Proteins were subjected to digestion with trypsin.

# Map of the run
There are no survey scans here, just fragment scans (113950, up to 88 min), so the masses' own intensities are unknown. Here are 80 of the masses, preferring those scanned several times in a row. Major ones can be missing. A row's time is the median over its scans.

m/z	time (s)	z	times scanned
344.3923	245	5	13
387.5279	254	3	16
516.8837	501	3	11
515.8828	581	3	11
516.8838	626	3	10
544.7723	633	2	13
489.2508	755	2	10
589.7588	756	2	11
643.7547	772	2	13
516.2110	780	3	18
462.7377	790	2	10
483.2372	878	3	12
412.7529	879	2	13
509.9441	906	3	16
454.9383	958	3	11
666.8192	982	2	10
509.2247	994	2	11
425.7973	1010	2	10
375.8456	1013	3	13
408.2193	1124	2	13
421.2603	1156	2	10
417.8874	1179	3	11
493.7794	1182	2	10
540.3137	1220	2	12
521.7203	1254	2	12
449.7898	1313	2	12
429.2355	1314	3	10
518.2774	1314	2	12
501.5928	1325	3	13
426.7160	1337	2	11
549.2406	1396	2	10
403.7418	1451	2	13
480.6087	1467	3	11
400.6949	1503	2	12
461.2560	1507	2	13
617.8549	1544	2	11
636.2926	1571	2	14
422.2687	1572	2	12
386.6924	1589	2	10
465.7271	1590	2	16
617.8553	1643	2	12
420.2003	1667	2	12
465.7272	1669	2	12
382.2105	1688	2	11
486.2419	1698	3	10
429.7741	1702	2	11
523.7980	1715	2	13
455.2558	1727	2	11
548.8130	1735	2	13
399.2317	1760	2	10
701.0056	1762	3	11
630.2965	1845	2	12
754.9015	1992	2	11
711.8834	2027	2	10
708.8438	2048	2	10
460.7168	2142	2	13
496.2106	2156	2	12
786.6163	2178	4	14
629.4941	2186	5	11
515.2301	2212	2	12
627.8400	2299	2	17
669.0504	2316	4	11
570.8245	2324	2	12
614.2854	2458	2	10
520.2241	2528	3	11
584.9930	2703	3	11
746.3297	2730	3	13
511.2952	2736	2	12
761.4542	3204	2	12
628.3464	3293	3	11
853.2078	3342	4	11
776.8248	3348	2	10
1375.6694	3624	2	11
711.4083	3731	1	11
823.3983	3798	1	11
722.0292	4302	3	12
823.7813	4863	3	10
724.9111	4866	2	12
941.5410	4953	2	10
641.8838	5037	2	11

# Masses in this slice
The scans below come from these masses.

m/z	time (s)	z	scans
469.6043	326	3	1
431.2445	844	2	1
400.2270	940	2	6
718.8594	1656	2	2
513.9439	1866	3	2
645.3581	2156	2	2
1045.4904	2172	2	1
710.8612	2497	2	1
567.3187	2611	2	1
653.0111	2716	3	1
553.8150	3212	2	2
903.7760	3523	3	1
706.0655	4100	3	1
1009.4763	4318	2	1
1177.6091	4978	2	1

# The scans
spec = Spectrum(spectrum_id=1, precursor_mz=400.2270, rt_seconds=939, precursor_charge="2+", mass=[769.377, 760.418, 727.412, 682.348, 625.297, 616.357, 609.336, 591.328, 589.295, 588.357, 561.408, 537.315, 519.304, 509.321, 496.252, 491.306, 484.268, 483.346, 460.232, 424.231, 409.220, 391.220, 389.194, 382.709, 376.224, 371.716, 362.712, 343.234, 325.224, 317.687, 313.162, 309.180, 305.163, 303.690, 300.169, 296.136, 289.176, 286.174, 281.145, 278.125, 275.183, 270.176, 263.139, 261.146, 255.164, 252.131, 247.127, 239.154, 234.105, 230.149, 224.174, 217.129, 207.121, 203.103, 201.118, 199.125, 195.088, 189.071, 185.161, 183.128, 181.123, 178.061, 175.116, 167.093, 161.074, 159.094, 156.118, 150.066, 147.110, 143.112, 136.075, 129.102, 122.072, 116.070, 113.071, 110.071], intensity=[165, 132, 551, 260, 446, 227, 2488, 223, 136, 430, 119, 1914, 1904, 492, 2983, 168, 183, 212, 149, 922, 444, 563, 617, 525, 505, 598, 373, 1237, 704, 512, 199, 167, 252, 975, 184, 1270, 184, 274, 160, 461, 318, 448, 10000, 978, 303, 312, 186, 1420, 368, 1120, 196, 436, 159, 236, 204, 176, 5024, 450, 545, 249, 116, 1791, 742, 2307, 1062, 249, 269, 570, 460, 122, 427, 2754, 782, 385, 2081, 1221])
First choice: GHTKIPF (98%)
Peak assignments: 110.071 = H immonium, 167.093 = a2, 195.088 = b2, 230.149 = internal TK, 263.139 = y2, 278.125 = b3-H2O, 296.136 = b3, 317.687 = b6 2+, 325.224 = internal TKI-H2O, 343.234 = internal TKI, 362.712 = y6-H2O 2+, 371.716 = y6 2+, 376.224 = y3, 391.220 = prec-H2O 2+, 424.231 = b4, 509.321 = a5, 519.304 = b5-H2O, 537.315 = b5, 616.357 = b6-H2O

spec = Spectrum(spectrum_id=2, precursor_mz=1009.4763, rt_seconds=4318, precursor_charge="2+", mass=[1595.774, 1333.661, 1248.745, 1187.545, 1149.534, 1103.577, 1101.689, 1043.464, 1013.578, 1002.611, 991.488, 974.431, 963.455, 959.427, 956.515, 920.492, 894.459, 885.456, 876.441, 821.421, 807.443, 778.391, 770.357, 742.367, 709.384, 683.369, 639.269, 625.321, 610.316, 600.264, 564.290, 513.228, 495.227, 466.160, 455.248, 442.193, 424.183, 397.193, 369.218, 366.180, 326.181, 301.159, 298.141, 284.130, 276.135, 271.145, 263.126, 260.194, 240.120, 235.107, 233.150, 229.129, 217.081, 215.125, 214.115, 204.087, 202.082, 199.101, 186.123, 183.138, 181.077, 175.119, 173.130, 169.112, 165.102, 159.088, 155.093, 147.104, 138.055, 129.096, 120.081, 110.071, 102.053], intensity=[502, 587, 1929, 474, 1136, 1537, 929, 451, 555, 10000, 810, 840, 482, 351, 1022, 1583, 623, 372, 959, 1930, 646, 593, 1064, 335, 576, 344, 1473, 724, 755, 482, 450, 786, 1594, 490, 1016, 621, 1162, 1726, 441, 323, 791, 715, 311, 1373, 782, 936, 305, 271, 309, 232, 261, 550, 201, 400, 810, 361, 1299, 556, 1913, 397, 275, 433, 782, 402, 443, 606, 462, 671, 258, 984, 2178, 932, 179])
First choice: FQFFDAINQEVDQFNR (75%)
Peak assignments: 120.081 = F immonium, 175.119 = y1, 276.135 = b2, 564.290 = y4, 778.391 = y6, 1149.534 = y9, 1333.661 = y11, 1595.774 = y13

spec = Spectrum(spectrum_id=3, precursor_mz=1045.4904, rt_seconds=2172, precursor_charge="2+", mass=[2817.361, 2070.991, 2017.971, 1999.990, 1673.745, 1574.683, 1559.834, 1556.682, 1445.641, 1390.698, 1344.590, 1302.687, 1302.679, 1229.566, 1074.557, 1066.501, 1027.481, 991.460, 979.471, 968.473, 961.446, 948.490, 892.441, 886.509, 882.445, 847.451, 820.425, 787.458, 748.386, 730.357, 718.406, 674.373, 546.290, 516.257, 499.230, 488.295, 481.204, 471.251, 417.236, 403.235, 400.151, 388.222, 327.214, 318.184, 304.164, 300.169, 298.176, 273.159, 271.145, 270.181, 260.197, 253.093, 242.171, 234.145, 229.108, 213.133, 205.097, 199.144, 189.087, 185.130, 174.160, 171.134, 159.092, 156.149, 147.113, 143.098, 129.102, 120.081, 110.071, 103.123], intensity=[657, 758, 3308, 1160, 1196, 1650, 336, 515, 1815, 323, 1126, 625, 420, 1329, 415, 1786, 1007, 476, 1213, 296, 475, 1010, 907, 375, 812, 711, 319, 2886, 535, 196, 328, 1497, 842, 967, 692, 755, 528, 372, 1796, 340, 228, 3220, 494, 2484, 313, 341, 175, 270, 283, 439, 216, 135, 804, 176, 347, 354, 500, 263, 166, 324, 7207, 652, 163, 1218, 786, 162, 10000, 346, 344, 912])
First choice: FGIVVETDYSSGSTTGTPGSK (90%)
Peak assignments: 120.081 = F immonium, 129.102 = y1-H2O, 147.113 = y1, 205.097 = b2, 234.145 = y2, 270.181 = internal GIV, 273.159 = y3-H2O, 300.169 = b3-H2O, 318.184 = b3, 388.222 = y4, 471.251 = y5-H2O, 546.290 = y6, 748.386 = y8, 892.441 = y10, 961.446 = y11-H2O, 979.471 = y11, 1066.501 = y12, 1229.566 = y13, 1344.590 = y14, 1445.641 = y15, 1556.682 = y16-H2O, 1574.683 = y16, 1673.745 = y17

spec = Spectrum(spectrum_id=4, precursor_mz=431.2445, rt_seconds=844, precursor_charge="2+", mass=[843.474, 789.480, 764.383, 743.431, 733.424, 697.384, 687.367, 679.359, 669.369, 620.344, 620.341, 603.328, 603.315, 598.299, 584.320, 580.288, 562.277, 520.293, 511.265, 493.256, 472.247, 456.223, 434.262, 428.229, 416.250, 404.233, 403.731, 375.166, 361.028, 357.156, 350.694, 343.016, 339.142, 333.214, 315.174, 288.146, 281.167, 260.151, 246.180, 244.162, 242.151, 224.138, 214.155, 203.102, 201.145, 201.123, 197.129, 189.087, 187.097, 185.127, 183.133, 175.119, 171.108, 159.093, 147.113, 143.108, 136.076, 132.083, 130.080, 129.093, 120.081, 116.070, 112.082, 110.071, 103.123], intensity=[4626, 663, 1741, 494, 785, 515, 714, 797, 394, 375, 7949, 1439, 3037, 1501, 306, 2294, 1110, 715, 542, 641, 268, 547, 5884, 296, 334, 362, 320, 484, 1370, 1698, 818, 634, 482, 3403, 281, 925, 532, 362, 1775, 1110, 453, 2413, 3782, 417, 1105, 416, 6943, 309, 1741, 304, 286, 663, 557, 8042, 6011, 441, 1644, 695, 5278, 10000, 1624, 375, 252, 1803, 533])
First choice: QIWTSVK (99%)
Peak assignments: 147.113 = y1, 159.093 = W immonium, 189.087 = internal TS, 214.155 = a2, 224.138 = b2-H2O, 242.151 = b2, 246.180 = y2, 333.214 = y3, 357.156 = internal WTS-H2O, 375.166 = internal WTS, 416.250 = y4-H2O, 428.229 = b3, 434.262 = y4, 511.265 = b4-H2O, 598.299 = b5-H2O, 603.315 = y5-NH3, 620.341 = y5, 733.424 = y6

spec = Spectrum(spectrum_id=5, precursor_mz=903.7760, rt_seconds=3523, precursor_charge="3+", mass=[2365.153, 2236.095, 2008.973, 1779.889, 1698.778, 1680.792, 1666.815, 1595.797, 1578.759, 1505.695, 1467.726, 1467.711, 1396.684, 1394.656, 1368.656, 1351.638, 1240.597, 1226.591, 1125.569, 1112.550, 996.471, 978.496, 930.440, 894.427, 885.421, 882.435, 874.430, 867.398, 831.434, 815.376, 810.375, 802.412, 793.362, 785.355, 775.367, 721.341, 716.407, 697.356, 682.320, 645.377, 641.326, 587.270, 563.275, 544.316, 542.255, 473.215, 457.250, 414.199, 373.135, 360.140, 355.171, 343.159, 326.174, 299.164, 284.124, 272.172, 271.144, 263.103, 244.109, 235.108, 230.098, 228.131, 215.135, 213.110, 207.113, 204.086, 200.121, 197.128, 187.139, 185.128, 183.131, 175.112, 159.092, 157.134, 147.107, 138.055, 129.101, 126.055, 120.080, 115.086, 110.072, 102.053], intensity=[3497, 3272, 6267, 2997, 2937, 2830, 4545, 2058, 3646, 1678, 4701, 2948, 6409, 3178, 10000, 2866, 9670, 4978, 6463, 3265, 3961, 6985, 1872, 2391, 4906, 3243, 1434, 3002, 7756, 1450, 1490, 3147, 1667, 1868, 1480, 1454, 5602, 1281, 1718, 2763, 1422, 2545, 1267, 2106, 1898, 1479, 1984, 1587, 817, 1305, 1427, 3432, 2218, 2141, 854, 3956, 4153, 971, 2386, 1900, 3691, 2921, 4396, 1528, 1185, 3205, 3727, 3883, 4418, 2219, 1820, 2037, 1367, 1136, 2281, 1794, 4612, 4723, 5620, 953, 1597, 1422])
First choice: LTEENIDNLAQVQDFFDATSGKPR with an M+1 precursor (98%)
Peak assignments: 120.080 = F immonium, 157.134 = internal LA-CO, 185.128 = internal LA, 197.128 = b2-H2O, 215.135 = b2, 235.108 = internal DF-CO, 263.103 = internal DF, 272.172 = y2, 326.174 = b3-H2O, 343.159 = internal NID, 360.140 = internal TEE, 373.135 = internal EEN, 414.199 = internal DNLA, 544.316 = y5, 587.270 = b5, 645.377 = y6, 716.407 = y7, 815.376 = b7, 831.434 = y8, 978.496 = y9, 996.471 = y18-NH3 2+, 1125.569 = y10, 1240.597 = y11, 1351.638 = y12-NH3, 1368.656 = y12, 1467.726 = y13, 1578.759 = y14-NH3, 1595.797 = y14, 1666.815 = y15, 1779.889 = y16, 2008.973 = y18, 2236.095 = y20, 2365.153 = y21

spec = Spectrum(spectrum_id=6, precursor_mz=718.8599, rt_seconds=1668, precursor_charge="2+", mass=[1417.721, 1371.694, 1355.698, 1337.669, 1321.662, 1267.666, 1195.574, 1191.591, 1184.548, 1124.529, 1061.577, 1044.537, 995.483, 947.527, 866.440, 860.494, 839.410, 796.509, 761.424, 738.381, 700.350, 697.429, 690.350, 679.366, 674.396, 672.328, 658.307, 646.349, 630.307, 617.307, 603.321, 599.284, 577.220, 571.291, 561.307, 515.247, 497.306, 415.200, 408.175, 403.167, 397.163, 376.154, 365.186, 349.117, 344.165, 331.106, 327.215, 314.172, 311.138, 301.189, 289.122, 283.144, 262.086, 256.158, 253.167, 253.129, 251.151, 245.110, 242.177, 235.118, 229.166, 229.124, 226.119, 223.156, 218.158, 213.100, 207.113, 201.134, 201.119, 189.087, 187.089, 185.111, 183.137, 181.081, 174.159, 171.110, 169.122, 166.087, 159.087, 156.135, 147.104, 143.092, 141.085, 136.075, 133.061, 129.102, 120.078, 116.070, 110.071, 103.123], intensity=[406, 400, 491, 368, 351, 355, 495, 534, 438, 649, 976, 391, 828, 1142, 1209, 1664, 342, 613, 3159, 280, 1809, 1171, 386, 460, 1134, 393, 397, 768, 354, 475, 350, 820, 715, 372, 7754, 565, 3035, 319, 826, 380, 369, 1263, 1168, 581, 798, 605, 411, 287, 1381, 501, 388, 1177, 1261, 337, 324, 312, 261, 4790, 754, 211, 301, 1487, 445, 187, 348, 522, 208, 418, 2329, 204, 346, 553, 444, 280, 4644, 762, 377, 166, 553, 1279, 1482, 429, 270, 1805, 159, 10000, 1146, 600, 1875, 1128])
First choice: DIM[Oxidation]NSVSIPVM[Oxidation]AK (99%)
Peak assignments: 129.102 = y1-H2O, 301.189 = y3-CH4SO, 331.106 = internal M[Oxidation]NS-H2O, 344.165 = internal PVM[Oxidation], 349.117 = internal M[Oxidation]NS, 365.186 = y3, 376.154 = b3, 415.200 = internal PVM[Oxidation]A, 497.306 = y5-CH4SO, 561.307 = y5, 674.396 = y6, 697.429 = y7-CH4SO, 761.424 = y7, 860.494 = y8, 947.527 = y9, 1044.537 = y10-NH3, 1061.577 = y10, 1191.591 = y11-NH3

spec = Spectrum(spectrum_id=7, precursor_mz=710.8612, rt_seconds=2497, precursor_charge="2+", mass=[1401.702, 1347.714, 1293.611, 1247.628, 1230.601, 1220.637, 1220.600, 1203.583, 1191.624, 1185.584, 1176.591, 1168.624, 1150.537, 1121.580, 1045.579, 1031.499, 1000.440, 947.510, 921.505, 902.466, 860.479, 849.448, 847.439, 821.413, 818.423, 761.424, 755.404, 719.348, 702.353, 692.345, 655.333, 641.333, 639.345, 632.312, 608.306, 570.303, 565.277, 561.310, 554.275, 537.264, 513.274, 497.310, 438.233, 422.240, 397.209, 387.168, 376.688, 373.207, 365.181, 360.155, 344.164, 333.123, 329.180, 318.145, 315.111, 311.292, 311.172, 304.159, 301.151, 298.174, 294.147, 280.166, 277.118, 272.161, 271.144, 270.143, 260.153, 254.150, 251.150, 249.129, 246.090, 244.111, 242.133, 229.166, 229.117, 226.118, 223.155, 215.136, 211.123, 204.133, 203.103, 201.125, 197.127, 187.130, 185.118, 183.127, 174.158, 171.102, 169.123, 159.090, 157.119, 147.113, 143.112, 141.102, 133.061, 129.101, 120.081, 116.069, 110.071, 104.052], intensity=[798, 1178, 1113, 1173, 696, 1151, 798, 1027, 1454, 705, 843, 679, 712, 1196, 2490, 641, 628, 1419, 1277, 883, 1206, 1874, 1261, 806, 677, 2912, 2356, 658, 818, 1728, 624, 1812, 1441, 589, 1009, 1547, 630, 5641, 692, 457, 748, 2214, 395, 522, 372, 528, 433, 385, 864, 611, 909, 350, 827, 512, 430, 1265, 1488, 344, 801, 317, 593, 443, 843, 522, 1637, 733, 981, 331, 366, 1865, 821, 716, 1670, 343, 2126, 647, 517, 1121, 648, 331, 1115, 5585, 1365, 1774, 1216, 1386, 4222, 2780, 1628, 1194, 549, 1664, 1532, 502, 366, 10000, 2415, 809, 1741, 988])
Compared with scan 6, this peptide measures about 16.00 Da lighter. Shared peaks include that scan's y3, y5, y7, y8 and y9. Shifted by that mass: scan 6's b3 to 360.155.
First choice: DIMNSVSIPVM[Oxidation]AK (99%)
Peak assignments: 104.052 = M immonium, 129.101 = y1-H2O, 147.113 = y1, 201.125 = a2, 229.117 = b2, 280.166 = internal SIP-H2O, 298.174 = internal SIP, 301.151 = internal NSV, 315.111 = internal MNS-H2O, 318.145 = internal VM[Oxidation]A, 329.180 = y6-NH3 2+, 333.123 = internal MNS, 344.164 = internal PVM[Oxidation], 360.155 = b3, 365.181 = y3, 422.240 = y8-NH3 2+, 561.310 = y5, 702.353 = prec-NH3 2+, 761.424 = y7, 860.479 = y8, 947.510 = y9, 1185.584 = b11-H2O, 1203.583 = b11

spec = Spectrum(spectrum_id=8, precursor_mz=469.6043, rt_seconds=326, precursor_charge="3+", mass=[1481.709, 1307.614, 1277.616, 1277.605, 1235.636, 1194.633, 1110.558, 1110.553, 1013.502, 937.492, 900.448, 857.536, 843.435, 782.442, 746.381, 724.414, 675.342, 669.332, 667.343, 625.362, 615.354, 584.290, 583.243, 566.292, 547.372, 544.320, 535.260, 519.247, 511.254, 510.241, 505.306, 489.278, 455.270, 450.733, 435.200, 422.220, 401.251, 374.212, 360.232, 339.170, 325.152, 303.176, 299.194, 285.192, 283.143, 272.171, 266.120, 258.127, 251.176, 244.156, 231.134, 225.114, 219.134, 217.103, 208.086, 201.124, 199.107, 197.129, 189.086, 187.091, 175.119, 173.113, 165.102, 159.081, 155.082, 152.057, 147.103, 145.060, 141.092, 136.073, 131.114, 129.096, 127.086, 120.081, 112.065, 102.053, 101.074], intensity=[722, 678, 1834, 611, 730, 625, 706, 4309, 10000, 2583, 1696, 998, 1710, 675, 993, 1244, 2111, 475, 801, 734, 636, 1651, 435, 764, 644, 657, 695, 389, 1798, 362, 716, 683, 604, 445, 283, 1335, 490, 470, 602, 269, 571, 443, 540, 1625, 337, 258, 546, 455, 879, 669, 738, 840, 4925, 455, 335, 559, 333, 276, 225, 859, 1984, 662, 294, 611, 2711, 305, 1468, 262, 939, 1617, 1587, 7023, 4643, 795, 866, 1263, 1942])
First choice: no confident match

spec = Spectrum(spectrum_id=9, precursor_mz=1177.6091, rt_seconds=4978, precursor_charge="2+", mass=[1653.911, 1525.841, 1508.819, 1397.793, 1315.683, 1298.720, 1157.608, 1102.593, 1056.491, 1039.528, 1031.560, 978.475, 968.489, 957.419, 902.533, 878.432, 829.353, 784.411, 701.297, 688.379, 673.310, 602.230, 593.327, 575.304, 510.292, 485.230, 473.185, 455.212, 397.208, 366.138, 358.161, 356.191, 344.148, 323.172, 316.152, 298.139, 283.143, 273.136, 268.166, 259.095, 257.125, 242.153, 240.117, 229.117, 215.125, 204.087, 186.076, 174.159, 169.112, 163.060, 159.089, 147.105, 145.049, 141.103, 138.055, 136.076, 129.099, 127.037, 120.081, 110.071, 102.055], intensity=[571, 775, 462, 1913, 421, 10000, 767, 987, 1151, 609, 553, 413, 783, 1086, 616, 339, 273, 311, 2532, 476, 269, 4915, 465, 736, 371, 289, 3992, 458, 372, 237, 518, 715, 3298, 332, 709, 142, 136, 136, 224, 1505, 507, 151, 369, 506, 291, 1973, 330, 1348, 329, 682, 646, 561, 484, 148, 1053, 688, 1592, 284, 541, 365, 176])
First choice: [Acetyl]-SDVEEVQQVPVAELTIEDALK (90%)
Peak assignments: 102.055 = a1, 229.117 = internal VE, 257.125 = internal QQ, 268.166 = internal PVA, 316.152 = a3, 344.148 = b3, 356.191 = internal VQQ, 358.161 = internal VEE, 397.208 = internal PVAE, 473.185 = b4, 510.292 = internal PVAEL, 575.304 = y5, 602.230 = b5, 688.379 = y6, 701.297 = b6, 829.353 = b7, 902.533 = y8, 957.419 = b8, 1031.560 = y9, 1056.491 = b9, 1102.593 = y10, 1298.720 = y12, 1397.793 = y13, 1508.819 = y14-NH3, 1525.841 = y14, 1653.911 = y15

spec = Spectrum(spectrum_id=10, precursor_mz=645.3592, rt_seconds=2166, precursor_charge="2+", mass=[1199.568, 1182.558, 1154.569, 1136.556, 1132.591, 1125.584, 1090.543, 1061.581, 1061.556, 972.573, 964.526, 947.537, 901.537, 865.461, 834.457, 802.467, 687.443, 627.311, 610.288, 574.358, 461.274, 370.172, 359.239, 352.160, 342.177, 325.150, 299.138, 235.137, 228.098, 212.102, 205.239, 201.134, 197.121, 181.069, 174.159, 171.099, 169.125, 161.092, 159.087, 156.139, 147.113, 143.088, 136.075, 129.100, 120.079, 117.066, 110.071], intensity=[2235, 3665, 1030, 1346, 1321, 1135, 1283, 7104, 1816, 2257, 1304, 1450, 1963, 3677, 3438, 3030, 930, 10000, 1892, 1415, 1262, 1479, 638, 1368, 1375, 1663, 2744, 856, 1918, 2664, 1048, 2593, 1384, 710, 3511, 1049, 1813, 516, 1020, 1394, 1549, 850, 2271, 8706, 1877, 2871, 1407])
First choice: TSQAVDIISGGLK with an M+1 precursor (99%)
Peak assignments: 147.113 = y1, 161.092 = a2, 299.138 = b3-H2O, 370.172 = b4-H2O, 461.274 = y5, 574.358 = y6, 687.443 = y7, 802.467 = y8, 901.537 = y9, 972.573 = y10, 1125.584 = b12-NH3

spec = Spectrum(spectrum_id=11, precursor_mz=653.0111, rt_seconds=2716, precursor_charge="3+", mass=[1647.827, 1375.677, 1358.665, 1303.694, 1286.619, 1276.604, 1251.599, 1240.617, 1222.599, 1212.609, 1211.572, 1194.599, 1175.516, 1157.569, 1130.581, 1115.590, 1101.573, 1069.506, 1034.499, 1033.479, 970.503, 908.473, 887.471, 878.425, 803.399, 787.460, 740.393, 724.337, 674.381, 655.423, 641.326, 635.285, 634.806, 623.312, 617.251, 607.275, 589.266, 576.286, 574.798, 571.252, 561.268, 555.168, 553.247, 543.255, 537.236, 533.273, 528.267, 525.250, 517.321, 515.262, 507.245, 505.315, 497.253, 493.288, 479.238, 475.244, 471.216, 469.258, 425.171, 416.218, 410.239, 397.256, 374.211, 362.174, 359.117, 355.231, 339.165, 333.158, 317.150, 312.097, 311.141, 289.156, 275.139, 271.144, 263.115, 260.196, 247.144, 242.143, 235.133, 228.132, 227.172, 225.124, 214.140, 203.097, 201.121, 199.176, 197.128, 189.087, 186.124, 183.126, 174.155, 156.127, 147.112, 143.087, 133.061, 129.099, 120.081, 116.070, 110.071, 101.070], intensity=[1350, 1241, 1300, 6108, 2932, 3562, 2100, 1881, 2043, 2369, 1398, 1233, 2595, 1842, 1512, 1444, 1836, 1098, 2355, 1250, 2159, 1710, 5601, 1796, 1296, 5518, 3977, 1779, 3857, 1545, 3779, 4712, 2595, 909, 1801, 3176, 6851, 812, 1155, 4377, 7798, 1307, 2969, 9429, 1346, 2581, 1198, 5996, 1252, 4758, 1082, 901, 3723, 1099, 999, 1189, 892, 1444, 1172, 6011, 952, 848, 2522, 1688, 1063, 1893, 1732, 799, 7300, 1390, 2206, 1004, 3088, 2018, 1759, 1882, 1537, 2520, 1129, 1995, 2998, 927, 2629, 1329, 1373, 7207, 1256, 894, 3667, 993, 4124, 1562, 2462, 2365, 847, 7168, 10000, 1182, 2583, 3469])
First choice: LLQLNVGNAM[Oxidation]FVDEHLK (99%)
Peak assignments: 101.070 = Q immonium, 110.071 = H immonium, 120.081 = F immonium, 147.112 = y1, 227.172 = b2, 260.196 = y2, 355.231 = b3, 397.256 = y3, 623.312 = y5-H2O, 641.326 = y5, 740.393 = y6, 887.471 = y7, 970.503 = y8-CH4SO, 1034.499 = y8, 1212.609 = y11-CH4SO, 1276.604 = y11, 1358.665 = y12-NH3, 1375.677 = y12

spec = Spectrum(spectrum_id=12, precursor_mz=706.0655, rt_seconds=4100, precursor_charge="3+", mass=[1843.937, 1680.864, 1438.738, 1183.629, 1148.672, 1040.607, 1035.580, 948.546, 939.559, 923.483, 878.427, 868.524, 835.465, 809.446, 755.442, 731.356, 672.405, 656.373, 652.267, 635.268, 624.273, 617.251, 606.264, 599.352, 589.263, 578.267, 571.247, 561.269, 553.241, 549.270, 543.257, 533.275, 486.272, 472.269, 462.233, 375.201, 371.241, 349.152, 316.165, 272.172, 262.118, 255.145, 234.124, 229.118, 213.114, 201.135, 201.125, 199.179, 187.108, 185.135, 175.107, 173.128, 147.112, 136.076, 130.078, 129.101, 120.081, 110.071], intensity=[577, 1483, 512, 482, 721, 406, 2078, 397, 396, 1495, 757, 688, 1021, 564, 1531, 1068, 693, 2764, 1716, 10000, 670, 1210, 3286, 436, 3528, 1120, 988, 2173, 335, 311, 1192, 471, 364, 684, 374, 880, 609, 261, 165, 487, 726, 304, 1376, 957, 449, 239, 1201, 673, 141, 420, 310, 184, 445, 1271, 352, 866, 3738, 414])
First choice: LLYNAAINTTTALVGLDVPR with an M+1 precursor (85%)
Peak assignments: 136.076 = Y immonium, 199.179 = a2, 255.145 = y2-NH3, 272.172 = y2, 371.241 = y3, 486.272 = y4, 599.352 = y5, 656.373 = y6, 755.442 = y7, 868.524 = y8, 939.559 = y9, 1040.607 = y10

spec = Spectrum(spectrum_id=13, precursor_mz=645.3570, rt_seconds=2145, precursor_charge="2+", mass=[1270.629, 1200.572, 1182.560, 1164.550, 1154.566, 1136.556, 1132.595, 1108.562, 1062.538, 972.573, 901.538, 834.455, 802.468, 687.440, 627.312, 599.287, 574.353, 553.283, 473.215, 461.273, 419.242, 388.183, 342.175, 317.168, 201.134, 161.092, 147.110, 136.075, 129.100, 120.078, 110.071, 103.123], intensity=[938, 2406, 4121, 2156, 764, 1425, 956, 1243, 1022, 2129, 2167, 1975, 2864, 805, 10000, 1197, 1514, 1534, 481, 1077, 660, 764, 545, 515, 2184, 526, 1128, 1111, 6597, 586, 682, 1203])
First choice: TSQAVDIISGGLK with an M+1 precursor (99%)
Peak assignments: 161.092 = a2, 388.183 = b4, 461.273 = y5, 574.353 = y6, 687.440 = y7, 802.468 = y8, 901.538 = y9, 972.573 = y10

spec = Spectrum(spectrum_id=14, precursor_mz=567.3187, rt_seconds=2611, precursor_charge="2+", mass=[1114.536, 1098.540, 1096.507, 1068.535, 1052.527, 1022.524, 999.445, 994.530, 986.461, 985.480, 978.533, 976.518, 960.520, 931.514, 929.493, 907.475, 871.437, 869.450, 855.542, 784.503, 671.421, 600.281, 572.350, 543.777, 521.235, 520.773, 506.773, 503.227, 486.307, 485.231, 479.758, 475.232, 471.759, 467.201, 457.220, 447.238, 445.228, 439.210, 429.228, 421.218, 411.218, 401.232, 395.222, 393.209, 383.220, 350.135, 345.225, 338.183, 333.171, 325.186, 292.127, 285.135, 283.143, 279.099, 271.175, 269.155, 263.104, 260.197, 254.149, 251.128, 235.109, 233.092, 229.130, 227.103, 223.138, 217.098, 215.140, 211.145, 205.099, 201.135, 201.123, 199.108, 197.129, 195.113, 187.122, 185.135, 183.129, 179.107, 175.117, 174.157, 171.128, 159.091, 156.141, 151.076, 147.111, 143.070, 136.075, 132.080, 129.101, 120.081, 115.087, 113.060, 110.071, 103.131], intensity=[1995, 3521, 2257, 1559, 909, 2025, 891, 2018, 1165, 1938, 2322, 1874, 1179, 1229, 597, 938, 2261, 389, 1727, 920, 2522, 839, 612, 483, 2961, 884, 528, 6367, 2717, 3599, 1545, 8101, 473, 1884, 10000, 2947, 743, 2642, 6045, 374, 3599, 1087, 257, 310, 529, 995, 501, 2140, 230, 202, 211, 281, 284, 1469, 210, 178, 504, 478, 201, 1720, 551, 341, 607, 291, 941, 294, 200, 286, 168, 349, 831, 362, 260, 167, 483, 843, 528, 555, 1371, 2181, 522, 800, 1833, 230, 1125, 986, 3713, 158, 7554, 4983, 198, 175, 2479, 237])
First choice: YDAIVNALVR (60%)
Peak assignments: 136.075 = Y immonium, 175.117 = y1, 279.099 = b2, 350.135 = b3, 572.350 = y5, 671.421 = y6, 784.503 = y7, 855.542 = y8

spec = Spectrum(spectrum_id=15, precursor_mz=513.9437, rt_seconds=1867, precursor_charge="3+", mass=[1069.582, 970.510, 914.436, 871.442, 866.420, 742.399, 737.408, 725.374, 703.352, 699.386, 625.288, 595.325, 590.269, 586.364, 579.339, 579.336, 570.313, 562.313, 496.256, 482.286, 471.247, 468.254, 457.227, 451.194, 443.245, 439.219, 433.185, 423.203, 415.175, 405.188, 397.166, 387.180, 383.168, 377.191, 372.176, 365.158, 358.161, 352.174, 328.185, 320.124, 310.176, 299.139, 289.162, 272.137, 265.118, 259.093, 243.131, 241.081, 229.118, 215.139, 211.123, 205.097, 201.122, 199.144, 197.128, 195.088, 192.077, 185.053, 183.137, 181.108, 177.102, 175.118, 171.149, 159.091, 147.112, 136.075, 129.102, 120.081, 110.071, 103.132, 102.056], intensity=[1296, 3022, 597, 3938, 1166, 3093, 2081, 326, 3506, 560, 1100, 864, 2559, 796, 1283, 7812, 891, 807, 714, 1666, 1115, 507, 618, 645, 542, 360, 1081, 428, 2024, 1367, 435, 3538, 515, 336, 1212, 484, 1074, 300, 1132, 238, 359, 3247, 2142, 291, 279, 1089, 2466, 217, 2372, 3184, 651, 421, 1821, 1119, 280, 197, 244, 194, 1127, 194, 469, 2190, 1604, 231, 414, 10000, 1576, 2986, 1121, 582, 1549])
First choice: LEEVVVEYPIGHR (99%)
Peak assignments: 102.056 = E immonium, 110.071 = H immonium, 136.075 = Y immonium, 171.149 = internal VV-CO, 175.118 = y1, 195.088 = internal GH, 199.144 = internal VV, 201.122 = internal EV-CO, 215.139 = a2, 229.118 = internal EV, 241.081 = internal EE-H2O, 243.131 = b2, 259.093 = internal EE, 310.176 = internal EVV-H2O, 328.185 = internal EVV, 352.174 = y3-NH3, 358.161 = internal EEV, 372.176 = b3, 457.227 = internal EEVV, 471.247 = b4, 482.286 = y4, 562.313 = y5-NH3, 570.313 = b5, 579.336 = y5, 725.374 = y6-NH3, 742.399 = y6, 871.442 = y7, 970.510 = y8, 1069.582 = y9

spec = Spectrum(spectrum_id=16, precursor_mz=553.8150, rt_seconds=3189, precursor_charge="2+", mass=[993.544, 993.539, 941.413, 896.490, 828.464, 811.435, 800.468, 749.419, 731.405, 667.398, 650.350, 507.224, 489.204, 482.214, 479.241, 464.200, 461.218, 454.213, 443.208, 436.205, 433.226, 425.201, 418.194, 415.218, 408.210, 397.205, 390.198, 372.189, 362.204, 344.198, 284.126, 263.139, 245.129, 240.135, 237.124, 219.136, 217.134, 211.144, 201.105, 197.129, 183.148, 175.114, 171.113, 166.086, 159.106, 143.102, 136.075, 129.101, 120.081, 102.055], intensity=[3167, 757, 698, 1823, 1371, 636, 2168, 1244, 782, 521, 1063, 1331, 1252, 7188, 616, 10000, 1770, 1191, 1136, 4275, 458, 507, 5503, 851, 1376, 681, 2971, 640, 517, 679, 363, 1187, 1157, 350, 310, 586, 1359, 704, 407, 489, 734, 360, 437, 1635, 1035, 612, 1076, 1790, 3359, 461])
First choice: IPFVKENLF (99%)
Peak assignments: 102.055 = E immonium, 120.081 = F immonium, 166.086 = y1, 183.148 = a2, 211.144 = b2, 650.350 = y5, 731.405 = y6-H2O, 749.419 = y6, 800.468 = a7, 811.435 = b7-NH3, 828.464 = b7, 896.490 = y7, 993.539 = y8

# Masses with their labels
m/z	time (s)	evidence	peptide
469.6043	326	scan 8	unlabelled
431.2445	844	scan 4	QIWTSVK
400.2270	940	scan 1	GHTKIPF
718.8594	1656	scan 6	DIM[Oxidation]NSVSIPVM[Oxidation]AK
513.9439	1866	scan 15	LEEVVVEYPIGHR
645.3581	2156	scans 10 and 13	TSQAVDIISGGLK with an M+1 precursor
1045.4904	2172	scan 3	FGIVVETDYSSGSTTGTPGSK
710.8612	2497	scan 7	DIMNSVSIPVM[Oxidation]AK
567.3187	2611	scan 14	YDAIVNALVR (uncertain)
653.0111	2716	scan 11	LLQLNVGNAM[Oxidation]FVDEHLK
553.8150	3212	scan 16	IPFVKENLF
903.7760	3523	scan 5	LTEENIDNLAQVQDFFDATSGKPR with an M+1 precursor
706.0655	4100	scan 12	LLYNAAINTTTALVGLDVPR with an M+1 precursor
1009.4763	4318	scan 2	FQFFDAINQEVDQFNR (uncertain)
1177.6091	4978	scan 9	[Acetyl]-SDVEEVQQVPVAELTIEDALK